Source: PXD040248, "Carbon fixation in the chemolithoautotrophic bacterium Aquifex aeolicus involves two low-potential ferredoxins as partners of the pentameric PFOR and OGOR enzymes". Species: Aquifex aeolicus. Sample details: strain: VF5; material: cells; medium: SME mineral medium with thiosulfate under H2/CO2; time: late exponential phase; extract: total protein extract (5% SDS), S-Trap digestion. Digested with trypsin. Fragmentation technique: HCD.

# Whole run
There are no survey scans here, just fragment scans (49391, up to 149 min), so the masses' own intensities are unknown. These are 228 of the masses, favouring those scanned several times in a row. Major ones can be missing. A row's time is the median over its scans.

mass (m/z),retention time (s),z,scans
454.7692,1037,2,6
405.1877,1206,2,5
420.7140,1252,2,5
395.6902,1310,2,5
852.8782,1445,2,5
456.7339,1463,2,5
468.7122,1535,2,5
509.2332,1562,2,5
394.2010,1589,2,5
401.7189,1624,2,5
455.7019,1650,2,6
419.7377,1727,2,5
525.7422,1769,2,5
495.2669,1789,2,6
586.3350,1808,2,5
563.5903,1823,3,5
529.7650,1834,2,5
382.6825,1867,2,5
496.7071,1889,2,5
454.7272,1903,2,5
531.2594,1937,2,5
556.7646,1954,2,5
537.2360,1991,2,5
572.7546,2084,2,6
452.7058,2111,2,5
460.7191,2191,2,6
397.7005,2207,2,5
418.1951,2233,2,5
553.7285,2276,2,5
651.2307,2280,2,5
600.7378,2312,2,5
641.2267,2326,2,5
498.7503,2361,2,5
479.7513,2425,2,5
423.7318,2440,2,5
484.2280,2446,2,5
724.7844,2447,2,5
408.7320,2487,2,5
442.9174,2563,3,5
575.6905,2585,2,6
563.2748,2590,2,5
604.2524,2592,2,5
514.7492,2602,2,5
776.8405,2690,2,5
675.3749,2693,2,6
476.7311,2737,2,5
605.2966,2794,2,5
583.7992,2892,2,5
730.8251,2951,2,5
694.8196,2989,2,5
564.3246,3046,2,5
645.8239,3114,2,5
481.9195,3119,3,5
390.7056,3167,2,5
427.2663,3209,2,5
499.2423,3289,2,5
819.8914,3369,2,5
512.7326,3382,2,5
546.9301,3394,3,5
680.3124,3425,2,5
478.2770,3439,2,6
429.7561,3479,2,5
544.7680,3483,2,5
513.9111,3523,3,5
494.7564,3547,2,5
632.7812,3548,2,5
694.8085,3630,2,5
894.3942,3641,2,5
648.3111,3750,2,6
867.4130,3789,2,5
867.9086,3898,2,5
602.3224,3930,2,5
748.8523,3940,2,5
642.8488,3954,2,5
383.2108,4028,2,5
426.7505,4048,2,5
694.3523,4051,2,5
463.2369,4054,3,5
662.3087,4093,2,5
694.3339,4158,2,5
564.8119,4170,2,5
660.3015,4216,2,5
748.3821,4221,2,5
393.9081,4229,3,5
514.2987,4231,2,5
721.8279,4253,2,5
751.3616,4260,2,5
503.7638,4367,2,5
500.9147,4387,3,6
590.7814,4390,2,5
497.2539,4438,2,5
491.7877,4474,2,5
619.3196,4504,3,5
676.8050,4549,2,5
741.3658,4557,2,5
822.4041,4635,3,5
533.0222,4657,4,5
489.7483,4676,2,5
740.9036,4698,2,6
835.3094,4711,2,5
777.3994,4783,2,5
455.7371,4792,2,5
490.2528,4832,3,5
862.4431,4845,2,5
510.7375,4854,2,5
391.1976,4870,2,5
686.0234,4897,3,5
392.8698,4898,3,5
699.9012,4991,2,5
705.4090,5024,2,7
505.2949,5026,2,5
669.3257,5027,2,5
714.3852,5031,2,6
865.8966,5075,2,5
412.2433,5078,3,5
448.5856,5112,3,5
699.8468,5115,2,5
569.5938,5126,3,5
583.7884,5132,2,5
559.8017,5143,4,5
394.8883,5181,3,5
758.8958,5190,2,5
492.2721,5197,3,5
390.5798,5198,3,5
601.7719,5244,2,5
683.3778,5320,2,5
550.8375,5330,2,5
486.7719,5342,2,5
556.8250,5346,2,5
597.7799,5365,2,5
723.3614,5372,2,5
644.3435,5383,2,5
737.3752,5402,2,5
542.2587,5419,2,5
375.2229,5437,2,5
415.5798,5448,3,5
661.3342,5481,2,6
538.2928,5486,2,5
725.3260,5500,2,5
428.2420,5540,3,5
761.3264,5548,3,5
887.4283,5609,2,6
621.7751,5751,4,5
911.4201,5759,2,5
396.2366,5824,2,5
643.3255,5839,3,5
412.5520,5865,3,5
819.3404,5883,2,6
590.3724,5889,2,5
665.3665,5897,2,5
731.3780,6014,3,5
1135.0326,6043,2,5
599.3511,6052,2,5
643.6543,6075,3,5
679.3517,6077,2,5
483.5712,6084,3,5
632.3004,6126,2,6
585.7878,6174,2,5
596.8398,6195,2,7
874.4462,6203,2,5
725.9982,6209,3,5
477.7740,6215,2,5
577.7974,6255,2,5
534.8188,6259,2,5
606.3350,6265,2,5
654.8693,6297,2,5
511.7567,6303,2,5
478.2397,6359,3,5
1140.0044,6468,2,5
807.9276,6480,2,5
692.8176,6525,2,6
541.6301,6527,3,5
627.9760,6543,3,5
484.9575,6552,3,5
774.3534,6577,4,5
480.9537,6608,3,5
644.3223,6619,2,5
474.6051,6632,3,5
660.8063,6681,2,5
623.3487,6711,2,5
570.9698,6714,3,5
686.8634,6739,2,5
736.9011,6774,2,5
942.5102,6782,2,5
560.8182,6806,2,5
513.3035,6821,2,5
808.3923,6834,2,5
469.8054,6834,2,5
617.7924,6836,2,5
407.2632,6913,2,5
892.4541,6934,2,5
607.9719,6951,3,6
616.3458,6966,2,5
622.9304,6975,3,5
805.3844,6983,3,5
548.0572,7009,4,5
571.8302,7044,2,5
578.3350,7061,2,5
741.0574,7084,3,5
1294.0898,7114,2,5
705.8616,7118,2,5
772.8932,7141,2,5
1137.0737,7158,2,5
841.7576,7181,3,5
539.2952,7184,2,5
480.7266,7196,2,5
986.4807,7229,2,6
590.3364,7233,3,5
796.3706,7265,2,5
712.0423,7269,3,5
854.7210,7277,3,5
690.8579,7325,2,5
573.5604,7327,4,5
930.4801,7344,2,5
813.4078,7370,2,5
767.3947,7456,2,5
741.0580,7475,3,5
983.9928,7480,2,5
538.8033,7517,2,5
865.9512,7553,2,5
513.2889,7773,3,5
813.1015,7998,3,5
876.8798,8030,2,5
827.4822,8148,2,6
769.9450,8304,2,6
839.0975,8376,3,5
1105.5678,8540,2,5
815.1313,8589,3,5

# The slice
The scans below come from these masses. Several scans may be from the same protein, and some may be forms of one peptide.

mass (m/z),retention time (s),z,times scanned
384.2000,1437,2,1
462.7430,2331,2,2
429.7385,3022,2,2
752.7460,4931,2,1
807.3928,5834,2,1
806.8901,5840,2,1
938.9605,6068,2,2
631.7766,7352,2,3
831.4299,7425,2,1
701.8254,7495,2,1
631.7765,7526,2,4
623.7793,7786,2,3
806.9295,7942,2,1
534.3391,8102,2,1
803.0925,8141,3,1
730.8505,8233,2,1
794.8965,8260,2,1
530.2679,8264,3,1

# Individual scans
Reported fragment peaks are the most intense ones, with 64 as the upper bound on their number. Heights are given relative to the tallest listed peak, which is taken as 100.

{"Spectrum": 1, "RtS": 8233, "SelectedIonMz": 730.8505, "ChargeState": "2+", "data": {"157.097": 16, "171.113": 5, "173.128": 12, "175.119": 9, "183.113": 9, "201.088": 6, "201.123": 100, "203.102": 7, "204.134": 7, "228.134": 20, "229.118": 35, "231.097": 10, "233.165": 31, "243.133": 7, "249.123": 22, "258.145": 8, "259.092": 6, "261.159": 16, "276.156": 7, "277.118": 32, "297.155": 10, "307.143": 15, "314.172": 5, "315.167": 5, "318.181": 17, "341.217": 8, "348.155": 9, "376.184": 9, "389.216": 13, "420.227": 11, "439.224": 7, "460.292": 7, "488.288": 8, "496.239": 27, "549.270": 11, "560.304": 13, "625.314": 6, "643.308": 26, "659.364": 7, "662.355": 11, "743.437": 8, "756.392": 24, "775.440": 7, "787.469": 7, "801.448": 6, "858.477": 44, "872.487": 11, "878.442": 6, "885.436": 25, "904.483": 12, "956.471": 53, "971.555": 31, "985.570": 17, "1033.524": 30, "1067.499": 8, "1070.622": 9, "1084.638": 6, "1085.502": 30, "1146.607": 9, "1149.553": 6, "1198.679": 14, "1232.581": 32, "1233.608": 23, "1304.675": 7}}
Interpreted peaks:
276.156: y2
439.224: y3
496.239: y4
643.308: y5
756.392: y6
885.436: y7
956.471: y8
1085.502: y9
1232.581: y10
229.118: b2
376.184: b3
258.145: y2-H2O
1067.499: y9-H2O
201.123: a2
314.172: int AEL
318.181: int LFG
348.155: int FEA
Assignment: DIFEAELFGYEK (0.99)
Source protein: Transcriptional regulator (NtrC family) (ntrC1, O67198)
Probably co-isolated: GVASIEELLELC(cam)K [z=2] - b2 157.097, b3 228.134, y2 307.143, b4 315.167, y3 420.227, y4 549.270, y5 662.355, y6 775.440, y7 904.483, y8 1033.524, y9 1146.607, y11 1304.675

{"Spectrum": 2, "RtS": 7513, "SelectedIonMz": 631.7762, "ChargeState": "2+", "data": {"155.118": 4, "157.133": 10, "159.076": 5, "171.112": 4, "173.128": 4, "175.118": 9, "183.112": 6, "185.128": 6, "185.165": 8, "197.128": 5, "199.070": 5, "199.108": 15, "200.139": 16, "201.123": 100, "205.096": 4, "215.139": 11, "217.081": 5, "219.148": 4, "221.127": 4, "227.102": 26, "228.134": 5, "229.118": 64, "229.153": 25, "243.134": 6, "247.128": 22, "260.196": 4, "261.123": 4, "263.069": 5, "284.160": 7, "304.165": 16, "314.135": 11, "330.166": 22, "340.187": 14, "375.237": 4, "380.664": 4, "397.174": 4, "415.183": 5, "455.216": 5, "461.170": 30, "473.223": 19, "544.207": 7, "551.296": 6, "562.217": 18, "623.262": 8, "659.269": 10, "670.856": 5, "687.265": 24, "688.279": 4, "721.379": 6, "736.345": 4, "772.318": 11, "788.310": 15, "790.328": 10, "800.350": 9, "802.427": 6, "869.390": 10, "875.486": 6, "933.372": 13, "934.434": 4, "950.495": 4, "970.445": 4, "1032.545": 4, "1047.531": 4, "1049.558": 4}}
Interpreted peaks:
247.128: y2
473.223: y4
229.118: b2
330.166: b3
790.328: b7
455.216: y4-H2O
869.390: y8-CH4SO
772.318: b7-H2O
201.123: a2
623.262: precursor-NH3++
314.135: int PTD
340.187: int PEL
415.183: int TPTD
461.170: int PTDM(ox)
687.265: int PTDM(ox)PE
Assignment: DITPTDM(ox)PELD (0.90)
Source protein: Chaperonin GroEL (groEL, O67943)

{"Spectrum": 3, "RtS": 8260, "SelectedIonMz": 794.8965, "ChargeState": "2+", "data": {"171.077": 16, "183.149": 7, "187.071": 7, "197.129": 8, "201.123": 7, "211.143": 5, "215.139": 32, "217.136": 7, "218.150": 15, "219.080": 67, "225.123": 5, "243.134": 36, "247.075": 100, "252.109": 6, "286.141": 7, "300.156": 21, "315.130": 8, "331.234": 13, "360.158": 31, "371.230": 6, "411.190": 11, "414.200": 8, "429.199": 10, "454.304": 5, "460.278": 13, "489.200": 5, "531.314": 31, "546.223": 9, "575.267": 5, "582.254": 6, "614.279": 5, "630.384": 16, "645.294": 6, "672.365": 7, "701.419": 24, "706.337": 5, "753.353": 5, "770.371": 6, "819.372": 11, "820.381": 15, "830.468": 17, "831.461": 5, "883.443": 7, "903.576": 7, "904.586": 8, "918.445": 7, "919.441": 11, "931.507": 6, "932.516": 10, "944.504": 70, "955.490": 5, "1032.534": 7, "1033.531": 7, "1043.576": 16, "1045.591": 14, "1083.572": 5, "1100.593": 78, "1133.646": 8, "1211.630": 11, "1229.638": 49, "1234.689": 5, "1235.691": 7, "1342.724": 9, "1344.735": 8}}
Interpreted peaks:
218.150: y2
331.234: y3
460.278: y4
531.314: y5
630.384: y6
701.419: y7
830.468: y8
944.504: y9
1043.576: y10
1100.593: y11
1229.638: y12
1342.724: y13
247.075: b2
360.158: b3
489.200: b4
546.223: b5
645.294: b6
201.123: y2-NH3
1083.572: y11-NH3
1211.630: y12-H2O
219.080: a2
187.071: int EG
215.139: int LE-CO
225.123: int LE-H2O
243.134: int LE
286.141: int EGV
300.156: int LEG
315.130: int NEA
414.200: int VNEA
Assignment: DMLEGVNEAVAEIAK (0.99)
Source protein: Uncharacterized protein (aq_126, O66526)

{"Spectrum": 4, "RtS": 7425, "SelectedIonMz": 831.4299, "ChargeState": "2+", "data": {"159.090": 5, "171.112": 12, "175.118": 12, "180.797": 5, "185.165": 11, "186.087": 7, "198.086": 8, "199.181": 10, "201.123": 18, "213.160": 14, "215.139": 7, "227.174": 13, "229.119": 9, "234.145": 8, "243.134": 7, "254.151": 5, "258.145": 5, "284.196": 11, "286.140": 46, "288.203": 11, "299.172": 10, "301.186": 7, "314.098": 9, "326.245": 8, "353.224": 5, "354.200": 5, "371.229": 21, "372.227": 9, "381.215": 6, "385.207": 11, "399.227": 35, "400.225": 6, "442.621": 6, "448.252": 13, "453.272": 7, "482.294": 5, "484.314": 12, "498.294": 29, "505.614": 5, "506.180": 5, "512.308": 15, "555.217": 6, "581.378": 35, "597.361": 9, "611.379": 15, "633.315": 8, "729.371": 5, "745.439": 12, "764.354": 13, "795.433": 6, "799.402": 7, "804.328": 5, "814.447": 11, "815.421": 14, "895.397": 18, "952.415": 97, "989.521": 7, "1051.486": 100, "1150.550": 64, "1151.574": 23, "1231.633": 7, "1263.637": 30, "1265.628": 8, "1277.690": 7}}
Interpreted peaks:
175.118: y1
448.252: y4
764.354: y7
895.397: y8
952.415: y9
1051.486: y10
1150.550: y11
1263.637: y12
171.112: b2
286.140: b3
399.227: b4
512.308: b5
611.379: b6
381.215: b4-H2O
258.145: a3
371.229: a4
484.314: a5
185.165: int LV-CO
199.181: int IL-CO
201.123: int DI-CO
213.160: int LV
227.174: int IL
229.119: int DI
326.245: int ILV
Assignment: LGDILVVGMNSDSSVR (0.99)
Source protein: D-glycero-beta-D-manno-heptose 1-phosphate adenylyltransferase (tagD1, O66572)

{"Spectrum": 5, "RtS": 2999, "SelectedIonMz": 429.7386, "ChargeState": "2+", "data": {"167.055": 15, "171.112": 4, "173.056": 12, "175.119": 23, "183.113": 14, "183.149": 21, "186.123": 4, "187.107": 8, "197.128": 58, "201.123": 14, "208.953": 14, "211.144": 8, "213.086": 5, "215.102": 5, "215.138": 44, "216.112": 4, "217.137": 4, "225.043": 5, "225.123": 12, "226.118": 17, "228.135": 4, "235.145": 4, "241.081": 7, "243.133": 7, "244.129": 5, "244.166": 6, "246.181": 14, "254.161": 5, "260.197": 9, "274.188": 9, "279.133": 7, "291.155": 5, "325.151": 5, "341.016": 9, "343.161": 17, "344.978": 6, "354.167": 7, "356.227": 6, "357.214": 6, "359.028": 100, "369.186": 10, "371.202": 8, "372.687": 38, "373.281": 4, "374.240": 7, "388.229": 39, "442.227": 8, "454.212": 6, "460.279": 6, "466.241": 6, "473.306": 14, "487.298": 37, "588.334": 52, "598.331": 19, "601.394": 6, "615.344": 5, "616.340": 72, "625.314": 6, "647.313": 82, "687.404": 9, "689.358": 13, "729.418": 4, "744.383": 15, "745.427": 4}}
Interpreted peaks:
175.119: y1
274.188: y2
388.229: y3
487.298: y4
616.340: y5
729.418: y6
243.133: b2
371.202: y3-NH3
598.331: y5-H2O
225.123: b2-H2O
354.167: b3-H2O
215.138: a2
325.151: int EVN-H2O
343.161: int EVN
442.227: int EVNV
Assignment: EIEVNVR (0.99)
Source protein: Transcriptional regulator (NtrC family) (ntrC1, O67198)

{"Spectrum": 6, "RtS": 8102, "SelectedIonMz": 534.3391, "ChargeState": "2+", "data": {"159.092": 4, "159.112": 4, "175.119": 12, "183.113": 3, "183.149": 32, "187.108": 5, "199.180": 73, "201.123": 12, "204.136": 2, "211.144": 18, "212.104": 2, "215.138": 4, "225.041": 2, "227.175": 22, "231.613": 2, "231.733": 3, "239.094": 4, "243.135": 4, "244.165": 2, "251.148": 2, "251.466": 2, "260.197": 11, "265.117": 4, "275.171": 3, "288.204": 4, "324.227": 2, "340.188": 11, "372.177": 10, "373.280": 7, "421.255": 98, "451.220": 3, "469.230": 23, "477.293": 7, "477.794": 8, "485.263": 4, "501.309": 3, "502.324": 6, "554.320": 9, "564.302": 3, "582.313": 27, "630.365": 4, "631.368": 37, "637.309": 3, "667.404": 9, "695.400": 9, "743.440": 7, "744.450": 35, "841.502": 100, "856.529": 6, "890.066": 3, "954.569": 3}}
Interpreted peaks:
260.197: y2
373.280: y3
502.324: y4
631.368: y5
744.450: y6
841.502: y7
421.255: y7++
477.794: y8++
227.175: b2
324.227: b3
695.400: b6
199.180: a2
667.404: a6
183.149: int LP-CO
211.144: int LP
215.138: int LE-CO
243.135: int LE
340.188: int PLE
372.177: int LEE
469.230: int PLEE
485.263: int LEEL
582.313: int PLEEL
Assignment: ILPLEELLK (0.99)
Source protein: D-glycero-beta-D-manno-heptose 1-phosphate adenylyltransferase (tagD1, O66572)

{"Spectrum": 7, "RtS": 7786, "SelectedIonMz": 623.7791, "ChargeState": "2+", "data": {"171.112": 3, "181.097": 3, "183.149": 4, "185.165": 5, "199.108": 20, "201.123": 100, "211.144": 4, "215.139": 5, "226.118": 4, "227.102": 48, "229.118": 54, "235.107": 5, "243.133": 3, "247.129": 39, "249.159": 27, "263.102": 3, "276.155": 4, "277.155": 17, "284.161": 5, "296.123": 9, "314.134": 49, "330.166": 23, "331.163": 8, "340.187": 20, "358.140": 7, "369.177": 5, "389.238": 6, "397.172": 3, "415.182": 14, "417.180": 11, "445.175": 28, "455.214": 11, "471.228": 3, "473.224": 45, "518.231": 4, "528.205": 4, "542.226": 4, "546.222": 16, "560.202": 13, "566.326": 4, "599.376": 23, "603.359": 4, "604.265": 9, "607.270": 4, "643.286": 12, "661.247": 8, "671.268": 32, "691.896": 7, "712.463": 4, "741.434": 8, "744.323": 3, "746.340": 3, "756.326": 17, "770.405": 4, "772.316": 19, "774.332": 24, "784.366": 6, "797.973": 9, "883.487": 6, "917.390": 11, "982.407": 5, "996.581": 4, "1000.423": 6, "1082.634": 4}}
Against scan 2, the neutral mass is about 15.99 Da lighter. Recurring here: that scan's b2, b3, y2 and y4. Moved by the same mass: that scan's b7 to 774.332.
Interpreted peaks:
247.129: y2
473.224: y4
604.265: y5
917.390: y8
229.118: b2
330.166: b3
774.332: b7
1000.423: b9
455.214: y4-H2O
756.326: b7-H2O
201.123: a2
746.340: a7
171.112: int TP-CO
181.097: int TP-H2O
199.108: int TP
215.139: int IT
227.102: int PE
243.133: int EL
296.123: int PTD-H2O
314.134: int PTD
340.187: int PEL
358.140: int MPE
415.182: int TPTD
445.175: int PTDM
471.228: int MPEL
542.226: int PTDMP
671.268: int PTDMPE
Assignment: DITPTDMPELD (0.99)
Source protein: Chaperonin GroEL (groEL, O67943)

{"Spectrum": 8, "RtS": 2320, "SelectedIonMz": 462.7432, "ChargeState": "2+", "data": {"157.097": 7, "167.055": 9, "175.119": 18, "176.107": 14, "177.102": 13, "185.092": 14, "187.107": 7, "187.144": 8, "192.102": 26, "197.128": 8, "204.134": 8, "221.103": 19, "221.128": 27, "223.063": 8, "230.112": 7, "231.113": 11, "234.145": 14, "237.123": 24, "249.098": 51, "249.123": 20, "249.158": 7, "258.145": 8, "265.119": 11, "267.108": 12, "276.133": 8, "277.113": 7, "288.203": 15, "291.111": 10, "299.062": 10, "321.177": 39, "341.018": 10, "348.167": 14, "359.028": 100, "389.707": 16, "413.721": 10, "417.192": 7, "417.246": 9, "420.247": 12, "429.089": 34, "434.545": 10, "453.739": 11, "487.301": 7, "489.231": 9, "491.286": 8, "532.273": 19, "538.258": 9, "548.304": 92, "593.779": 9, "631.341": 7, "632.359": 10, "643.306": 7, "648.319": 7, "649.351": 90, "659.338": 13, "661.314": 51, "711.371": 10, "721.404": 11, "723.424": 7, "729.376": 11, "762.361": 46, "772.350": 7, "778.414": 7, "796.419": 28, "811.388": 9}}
Interpreted peaks:
234.145: y2
321.177: y3
420.247: y4
491.286: y5
548.304: y6
649.351: y7
796.419: y8
276.133: b3
631.341: y7-H2O
778.414: y8-H2O
389.707: y8-H2O++
453.739: precursor-H2O++
230.112: int TGA
258.145: int AVS
Assignment: GAFTGAVSSK (0.99)
Source protein: Transcriptional regulator (NtrC family) (ntrC1, O67198)
Probably co-isolated: YTEDEIR [z=2] - y1 175.119, b2 265.119, y2 288.203, y3 417.246, y4 532.273, y5 661.314, y6 762.361

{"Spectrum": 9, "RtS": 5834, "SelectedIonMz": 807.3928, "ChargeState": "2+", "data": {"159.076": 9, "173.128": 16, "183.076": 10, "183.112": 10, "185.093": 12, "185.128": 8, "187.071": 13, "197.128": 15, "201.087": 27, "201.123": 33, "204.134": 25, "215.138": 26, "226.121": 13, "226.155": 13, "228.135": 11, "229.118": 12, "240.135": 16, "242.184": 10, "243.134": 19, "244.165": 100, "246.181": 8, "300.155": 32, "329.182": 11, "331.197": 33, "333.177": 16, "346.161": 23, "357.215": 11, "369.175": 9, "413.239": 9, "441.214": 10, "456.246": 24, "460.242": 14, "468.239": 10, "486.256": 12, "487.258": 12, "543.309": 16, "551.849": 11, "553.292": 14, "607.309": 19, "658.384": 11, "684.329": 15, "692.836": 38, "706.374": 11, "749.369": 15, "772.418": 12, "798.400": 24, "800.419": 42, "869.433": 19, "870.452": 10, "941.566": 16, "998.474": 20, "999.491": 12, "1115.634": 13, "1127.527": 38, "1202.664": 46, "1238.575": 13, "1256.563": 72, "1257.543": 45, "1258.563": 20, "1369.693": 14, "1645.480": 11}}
Interpreted peaks:
244.165: y2
331.197: y3
460.242: y4
607.309: y5
706.374: y6
869.433: y7
998.474: y8
1127.527: y9
1256.563: y10
692.836: y11++
749.369: y12++
229.118: b2
357.215: b3
486.256: b4
226.155: y2-H2O
1238.575: y10-H2O
684.329: y11-NH3++
468.239: b4-H2O
201.123: a2
185.093: int SP
242.184: int LK
Assignment: DLKEEEYVFESPK as its M+1 isotope (0.99)
Source protein: Transcriptional regulator (NtrC family) (ntrC1, O67198)

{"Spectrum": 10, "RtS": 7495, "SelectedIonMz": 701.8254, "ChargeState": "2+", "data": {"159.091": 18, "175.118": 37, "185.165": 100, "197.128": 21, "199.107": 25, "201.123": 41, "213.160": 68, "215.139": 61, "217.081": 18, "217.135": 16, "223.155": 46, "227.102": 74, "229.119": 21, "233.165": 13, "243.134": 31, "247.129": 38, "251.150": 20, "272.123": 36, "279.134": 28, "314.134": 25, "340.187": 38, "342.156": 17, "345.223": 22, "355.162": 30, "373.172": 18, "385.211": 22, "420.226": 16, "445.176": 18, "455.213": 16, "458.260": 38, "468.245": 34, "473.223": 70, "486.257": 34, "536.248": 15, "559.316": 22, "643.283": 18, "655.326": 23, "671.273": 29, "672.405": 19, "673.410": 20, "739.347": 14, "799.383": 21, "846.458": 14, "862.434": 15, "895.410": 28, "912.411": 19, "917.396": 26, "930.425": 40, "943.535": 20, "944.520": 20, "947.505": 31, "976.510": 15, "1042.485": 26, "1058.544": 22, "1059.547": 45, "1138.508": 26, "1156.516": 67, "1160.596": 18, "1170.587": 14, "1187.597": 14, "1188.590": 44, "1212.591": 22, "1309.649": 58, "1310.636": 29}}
Against scan 7, this peptide measures about 156.09 Da heavier. The peaks in common include scan 7's y2, y4 and y8. Shifted by that mass: scan 7's b2 to 385.211 (b3 here), b3 to 486.257 (b4 here), b7 to 930.425 (b8 here), b9 to 1156.516 (b10 here).
Interpreted peaks:
247.129: y2
473.223: y4
917.396: y8
272.123: b2
385.211: b3
486.257: b4
799.383: b7
930.425: b8
1156.516: b10
229.119: y2-H2O
455.213: y4-H2O
468.245: b4-H2O
912.411: b8-H2O
1138.508: b10-H2O
458.260: a4
314.134: int PTD
340.187: int PEL
445.176: int PTDM
671.273: int PTDMPE
Assignment: (fo)-KDITPTDMPELD (0.80)
Source protein: Chaperonin GroEL (groEL, O67943), if the peptide is right

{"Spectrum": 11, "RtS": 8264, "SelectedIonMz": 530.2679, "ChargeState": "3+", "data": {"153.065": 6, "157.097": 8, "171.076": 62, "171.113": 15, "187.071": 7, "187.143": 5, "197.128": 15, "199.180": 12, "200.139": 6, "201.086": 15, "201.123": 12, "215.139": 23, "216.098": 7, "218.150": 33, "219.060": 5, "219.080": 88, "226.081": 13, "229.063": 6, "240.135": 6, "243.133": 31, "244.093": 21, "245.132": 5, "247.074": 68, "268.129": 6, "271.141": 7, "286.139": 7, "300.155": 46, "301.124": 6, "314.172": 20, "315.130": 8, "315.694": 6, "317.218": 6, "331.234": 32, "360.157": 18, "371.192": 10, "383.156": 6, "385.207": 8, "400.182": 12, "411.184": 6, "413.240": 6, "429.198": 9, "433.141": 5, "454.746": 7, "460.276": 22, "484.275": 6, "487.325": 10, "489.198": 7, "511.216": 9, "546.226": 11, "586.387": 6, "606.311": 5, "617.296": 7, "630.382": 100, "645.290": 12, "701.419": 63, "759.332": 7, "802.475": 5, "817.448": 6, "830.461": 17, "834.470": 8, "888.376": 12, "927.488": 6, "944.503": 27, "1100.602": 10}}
Same neutral mass as scan 3, at another charge and at about the same time. Recurring here: that scan's y2, y3, y4, y6, y7, y8, y9 and y11.
Interpreted peaks:
218.150: y2
331.234: y3
460.276: y4
630.382: y6
315.694: y6++
701.419: y7
830.461: y8
944.503: y9
1100.602: y11
247.074: b2
360.157: b3
489.198: b4
546.226: b5
645.290: b6
759.332: b7
888.376: b8
200.139: y2-H2O
201.123: y2-NH3
606.311: y12-H2O++
229.063: b2-H2O
219.080: a2
617.296: a6
157.097: int GV
171.113: int AV
187.071: int EG
201.086: int EA
215.139: int LE-CO
216.098: int NE-CO
226.081: int NE-H2O
243.133: int LE
244.093: int NE
245.132: int ML
268.129: int EGV-H2O
271.141: int GVN
286.139: int EGV
300.155: int LEG
314.172: int AEI
315.130: int NEA
371.192: int EAVA
385.207: int AEIA
400.182: int EGVN
413.240: int VAEI
Assignment: DMLEGVNEAVAEIAK (0.99)
Source protein: Uncharacterized protein (aq_126, O66526)

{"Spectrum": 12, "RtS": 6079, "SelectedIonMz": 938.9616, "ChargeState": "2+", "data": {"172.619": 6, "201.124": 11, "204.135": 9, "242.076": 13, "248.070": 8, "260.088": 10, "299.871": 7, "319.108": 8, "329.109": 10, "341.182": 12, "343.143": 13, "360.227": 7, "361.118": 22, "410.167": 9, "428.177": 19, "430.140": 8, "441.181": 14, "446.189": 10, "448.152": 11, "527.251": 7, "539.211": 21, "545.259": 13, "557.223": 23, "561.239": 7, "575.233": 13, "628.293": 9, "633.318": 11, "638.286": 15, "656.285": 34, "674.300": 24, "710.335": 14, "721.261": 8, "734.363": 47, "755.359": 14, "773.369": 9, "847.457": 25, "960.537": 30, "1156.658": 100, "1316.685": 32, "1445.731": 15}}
Interpreted peaks:
204.135: y2
360.227: y4
633.318: y7
734.363: y8
847.457: y9
960.537: y10
1156.658: y12
1316.685: y13
1445.731: y14
201.124: b2
561.239: b5
721.261: b6
343.143: b3-H2O
248.070: int SC(cam)
319.108: int SC(cam)A
361.118: int C(cam)AE
448.152: int SC(cam)AE
Assignment: ISC(cam)AEC(cam)PVLITGESGVGK (0.99)
Source protein: Transcriptional regulator (NtrC family) (ntrC1, O67198)

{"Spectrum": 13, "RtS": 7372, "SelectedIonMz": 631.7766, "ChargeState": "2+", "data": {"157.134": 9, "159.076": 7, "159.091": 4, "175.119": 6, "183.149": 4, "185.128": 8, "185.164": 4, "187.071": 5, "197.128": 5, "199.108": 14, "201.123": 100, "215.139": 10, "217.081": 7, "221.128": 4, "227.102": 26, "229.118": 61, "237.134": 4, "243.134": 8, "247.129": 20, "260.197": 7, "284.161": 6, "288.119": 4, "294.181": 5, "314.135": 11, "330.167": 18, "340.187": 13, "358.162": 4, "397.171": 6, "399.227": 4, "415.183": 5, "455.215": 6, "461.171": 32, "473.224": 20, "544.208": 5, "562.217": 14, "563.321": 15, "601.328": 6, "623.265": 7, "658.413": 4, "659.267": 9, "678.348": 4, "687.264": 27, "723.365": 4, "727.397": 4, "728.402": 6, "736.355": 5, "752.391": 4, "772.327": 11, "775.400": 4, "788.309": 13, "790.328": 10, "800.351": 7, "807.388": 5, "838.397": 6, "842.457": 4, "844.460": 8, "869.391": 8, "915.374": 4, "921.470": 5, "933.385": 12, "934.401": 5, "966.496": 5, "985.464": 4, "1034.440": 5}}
Same precursor as scan 2, but 2 min earlier. The peaks in common include that scan's b2, b3, b7, y2 and y4.
Interpreted peaks:
247.129: y2
473.224: y4
933.385: y8
1034.440: y9
229.118: b2
330.167: b3
790.328: b7
358.162: y3-H2O
455.215: y4-H2O
869.391: y8-CH4SO
915.374: y8-H2O
201.123: a2
623.265: precursor-NH3++
197.128: int IT-H2O
199.108: int TP
215.139: int IT
217.081: int TD
227.102: int PE
243.134: int EL
314.135: int PTD
340.187: int PEL
415.183: int TPTD
461.171: int PTDM(ox)
687.264: int PTDM(ox)PE
Assignment: DITPTDM(ox)PELD (0.90)
Source protein: Chaperonin GroEL (groEL, O67943)
Probably co-isolated: LGKEEGILELEDPATFK [z=3] - y2 294.181, y5 563.321, y6 678.348, b7 727.397, y7 807.388

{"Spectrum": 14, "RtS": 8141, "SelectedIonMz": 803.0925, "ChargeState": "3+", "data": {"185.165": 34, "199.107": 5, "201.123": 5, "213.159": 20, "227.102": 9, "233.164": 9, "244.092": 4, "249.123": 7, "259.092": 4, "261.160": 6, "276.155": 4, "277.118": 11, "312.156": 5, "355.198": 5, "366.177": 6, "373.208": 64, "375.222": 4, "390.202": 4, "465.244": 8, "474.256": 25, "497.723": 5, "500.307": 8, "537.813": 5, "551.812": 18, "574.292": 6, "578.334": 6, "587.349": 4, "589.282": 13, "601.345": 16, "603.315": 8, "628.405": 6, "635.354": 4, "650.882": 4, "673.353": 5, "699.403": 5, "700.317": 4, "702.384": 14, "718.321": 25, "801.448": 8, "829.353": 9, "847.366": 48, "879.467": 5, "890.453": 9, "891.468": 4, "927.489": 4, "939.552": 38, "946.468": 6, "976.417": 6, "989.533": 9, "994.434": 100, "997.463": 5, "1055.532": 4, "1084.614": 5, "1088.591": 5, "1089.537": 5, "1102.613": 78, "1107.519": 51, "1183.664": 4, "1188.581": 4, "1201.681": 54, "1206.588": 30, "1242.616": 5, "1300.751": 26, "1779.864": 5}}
Interpreted peaks:
276.155: y2
373.208: y3
474.256: y4
589.282: y5
718.321: y6
847.366: y7
994.434: y8
497.723: y8++
1107.519: y9
1206.588: y10
1779.864: y15
213.159: b2
500.307: b5
628.405: b6
939.552: b9
1102.613: b10
551.812: b10++
1201.681: b11
601.345: b11++
1300.751: b12
650.882: b12++
355.198: y3-H2O
700.317: y6-H2O
829.353: y7-H2O
976.417: y8-H2O
1188.581: y10-H2O
1089.537: y19-NH3++
1183.664: b11-H2O
185.165: a2
199.107: int TP
201.123: int LS
227.102: int PE
233.164: int IF-CO
249.123: int FE-CO
259.092: int EE
261.160: int IF
277.118: int FE
312.156: int PVD
390.202: int IFE
673.353: int PVDYVV
Assignment: VLSSLKPVDYVVIFEEDTPEK (0.99)
Source protein: D-glycero-beta-D-manno-heptose 1-phosphate adenylyltransferase (tagD1, O66572)

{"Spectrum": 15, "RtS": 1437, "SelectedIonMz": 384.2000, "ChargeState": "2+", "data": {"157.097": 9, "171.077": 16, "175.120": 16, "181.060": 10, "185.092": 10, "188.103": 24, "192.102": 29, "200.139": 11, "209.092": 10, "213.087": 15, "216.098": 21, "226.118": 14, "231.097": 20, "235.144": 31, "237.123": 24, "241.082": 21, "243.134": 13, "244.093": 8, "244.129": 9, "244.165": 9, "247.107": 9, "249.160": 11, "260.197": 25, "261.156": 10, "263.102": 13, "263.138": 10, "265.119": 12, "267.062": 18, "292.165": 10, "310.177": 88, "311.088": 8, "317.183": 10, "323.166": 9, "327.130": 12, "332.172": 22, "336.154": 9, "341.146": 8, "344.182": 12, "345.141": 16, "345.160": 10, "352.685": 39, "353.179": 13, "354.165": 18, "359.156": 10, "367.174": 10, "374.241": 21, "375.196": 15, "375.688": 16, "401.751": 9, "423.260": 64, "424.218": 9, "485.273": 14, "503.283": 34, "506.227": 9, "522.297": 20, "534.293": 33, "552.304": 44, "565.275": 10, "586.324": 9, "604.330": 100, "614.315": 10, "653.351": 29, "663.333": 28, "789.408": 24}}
Interpreted peaks:
244.165: y2
503.283: y5
604.330: y6
265.119: b2
336.154: b3
485.273: y5-H2O
586.324: y6-H2O
247.107: b2-H2O
506.227: b5-H2O
237.123: a2
375.196: precursor-H2O++
375.688: precursor-NH3++
Assignment: YTATSPK (0.90)
Source protein: ADP-heptose:LPS heptosyltransferase (rfaC2, O66538)

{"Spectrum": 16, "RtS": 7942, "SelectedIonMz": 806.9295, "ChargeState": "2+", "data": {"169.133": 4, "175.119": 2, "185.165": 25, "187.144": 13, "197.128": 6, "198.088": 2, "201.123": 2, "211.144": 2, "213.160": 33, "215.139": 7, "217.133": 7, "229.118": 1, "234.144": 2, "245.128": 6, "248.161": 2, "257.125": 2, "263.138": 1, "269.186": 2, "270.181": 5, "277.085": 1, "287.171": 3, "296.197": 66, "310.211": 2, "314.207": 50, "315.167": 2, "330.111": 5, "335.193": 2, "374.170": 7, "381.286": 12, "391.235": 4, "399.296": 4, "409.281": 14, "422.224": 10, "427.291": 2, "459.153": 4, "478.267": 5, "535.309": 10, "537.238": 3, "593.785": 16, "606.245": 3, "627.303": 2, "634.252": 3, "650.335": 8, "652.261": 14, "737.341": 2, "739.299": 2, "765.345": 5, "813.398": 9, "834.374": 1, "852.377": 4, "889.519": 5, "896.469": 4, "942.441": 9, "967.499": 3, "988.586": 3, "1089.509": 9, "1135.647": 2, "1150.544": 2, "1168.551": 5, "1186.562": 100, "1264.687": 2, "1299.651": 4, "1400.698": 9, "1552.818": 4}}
Interpreted peaks:
234.144: y2
335.193: y3
422.224: y4
535.309: y5
650.335: y6
813.398: y7
942.441: y8
1089.509: y9
1186.562: y10
593.785: y10++
1299.651: y11
1400.698: y12
213.160: b2
314.207: b3
427.291: b4
1168.551: y10-H2O
296.197: b3-H2O
409.281: b4-H2O
185.165: a2
399.296: a4
187.144: int LT-CO
197.128: int LT-H2O
201.123: int IS
211.144: int IP
215.139: int LT
217.133: int PF-CO
229.118: int DI
245.128: int PF
374.170: int PFE
537.238: int PFEY
652.261: int PFEYD
765.345: int PFEYDI
Assignment: VLTIPFEYDISTSK (0.99)
Source protein: D-glycero-beta-D-manno-heptose 1-phosphate adenylyltransferase (tagD1, O66572)

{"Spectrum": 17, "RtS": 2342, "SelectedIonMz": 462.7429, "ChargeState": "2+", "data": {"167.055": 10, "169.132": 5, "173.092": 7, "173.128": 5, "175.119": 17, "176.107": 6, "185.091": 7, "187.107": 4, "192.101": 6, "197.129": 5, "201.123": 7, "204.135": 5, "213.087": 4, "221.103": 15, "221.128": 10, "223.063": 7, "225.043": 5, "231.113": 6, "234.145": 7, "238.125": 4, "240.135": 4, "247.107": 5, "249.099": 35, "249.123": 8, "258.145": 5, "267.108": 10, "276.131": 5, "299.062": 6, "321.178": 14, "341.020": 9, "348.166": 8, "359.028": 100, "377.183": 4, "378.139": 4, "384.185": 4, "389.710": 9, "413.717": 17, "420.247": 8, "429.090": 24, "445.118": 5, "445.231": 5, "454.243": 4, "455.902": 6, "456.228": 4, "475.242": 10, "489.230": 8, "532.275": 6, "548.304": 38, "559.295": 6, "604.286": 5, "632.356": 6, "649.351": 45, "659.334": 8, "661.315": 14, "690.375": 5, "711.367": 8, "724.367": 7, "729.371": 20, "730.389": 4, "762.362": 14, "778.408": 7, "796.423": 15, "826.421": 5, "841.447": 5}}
The same precursor as scan 8 and at about the same time. The peaks in common include that scan's b3, y2, y3, y4, y6, y7 and y8.
Interpreted peaks:
234.145: y2
321.178: y3
420.247: y4
548.304: y6
649.351: y7
796.423: y8
276.131: b3
377.183: b4
778.408: y8-H2O
389.710: y8-H2O++
240.135: int AVS-H2O
258.145: int AVS
Assignment: GAFTGAVSSK (0.99)
Source protein: Transcriptional regulator (NtrC family) (ntrC1, O67198)

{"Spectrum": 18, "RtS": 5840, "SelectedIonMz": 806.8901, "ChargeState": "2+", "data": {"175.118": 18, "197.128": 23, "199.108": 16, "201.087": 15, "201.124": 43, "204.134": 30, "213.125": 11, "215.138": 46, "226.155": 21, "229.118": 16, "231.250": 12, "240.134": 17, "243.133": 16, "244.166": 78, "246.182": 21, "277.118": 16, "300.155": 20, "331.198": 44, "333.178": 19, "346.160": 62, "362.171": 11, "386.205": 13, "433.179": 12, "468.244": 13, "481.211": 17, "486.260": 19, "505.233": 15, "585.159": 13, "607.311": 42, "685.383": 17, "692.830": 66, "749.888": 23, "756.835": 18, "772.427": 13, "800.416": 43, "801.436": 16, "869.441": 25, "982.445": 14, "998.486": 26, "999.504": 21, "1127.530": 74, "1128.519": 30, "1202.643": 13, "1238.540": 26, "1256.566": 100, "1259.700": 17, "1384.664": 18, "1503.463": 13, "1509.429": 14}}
Interpreted peaks:
244.166: y2
331.198: y3
607.311: y5
869.441: y7
998.486: y8
1127.530: y9
1256.566: y10
1384.664: y11
692.830: y11++
229.118: b2
486.260: b4
226.155: y2-H2O
468.244: b4-H2O
201.124: a2
277.118: int FE
Assignment: DLKEEEYVFESPK (0.99)
Source protein: Transcriptional regulator (NtrC family) (ntrC1, O67198)

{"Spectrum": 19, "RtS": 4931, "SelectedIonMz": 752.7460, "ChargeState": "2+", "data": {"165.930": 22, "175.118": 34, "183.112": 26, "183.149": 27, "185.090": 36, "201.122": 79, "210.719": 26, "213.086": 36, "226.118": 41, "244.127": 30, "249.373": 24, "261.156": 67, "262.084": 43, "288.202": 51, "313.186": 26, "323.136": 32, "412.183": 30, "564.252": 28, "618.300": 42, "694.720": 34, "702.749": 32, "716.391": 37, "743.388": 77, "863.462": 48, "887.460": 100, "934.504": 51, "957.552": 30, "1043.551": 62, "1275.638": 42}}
Interpreted peaks: none
Assignment: no peptide assigned

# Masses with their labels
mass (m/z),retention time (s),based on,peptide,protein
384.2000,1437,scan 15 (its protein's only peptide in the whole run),YTATSPK,rfaC2 (rests on one peptide)
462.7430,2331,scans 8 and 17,GAFTGAVSSK,ntrC1
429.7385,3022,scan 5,EIEVNVR,ntrC1
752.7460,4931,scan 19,not assigned,-
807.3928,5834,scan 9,DLKEEEYVFESPK as its M+1 isotope,ntrC1
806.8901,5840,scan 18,DLKEEEYVFESPK,ntrC1
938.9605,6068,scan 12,ISC(cam)AEC(cam)PVLITGESGVGK,ntrC1
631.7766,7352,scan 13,DITPTDM(ox)PELD,groEL
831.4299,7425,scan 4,LGDILVVGMNSDSSVR,tagD1
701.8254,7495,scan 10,(fo)-KDITPTDMPELD (uncertain),"groEL, if the peptide is right"
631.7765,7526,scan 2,DITPTDM(ox)PELD,groEL
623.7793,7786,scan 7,DITPTDMPELD,groEL
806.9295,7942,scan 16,VLTIPFEYDISTSK,tagD1
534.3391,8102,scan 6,ILPLEELLK,tagD1
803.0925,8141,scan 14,VLSSLKPVDYVVIFEEDTPEK,tagD1
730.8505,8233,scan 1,DIFEAELFGYEK,ntrC1
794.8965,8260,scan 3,DMLEGVNEAVAEIAK,Uncharacterized protein (O66526)
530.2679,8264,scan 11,DMLEGVNEAVAEIAK,Uncharacterized protein (O66526)

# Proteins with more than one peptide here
- Scans 1, 5, 8, 9, 12, 17 and 18: 5 peptides of Transcriptional regulator (NtrC family) (ntrC1, O67198). These scans cover residues 133-145, 156-173, 202-223 and 268-274 of its 439 residues.
- Scans 4, 6, 14 and 16: 4 peptides of D-glycero-beta-D-manno-heptose 1-phosphate adenylyltransferase (tagD1, O66572). These scans cover residues 2-10, 45-60, 78-98 and 132-145 of its 157 residues.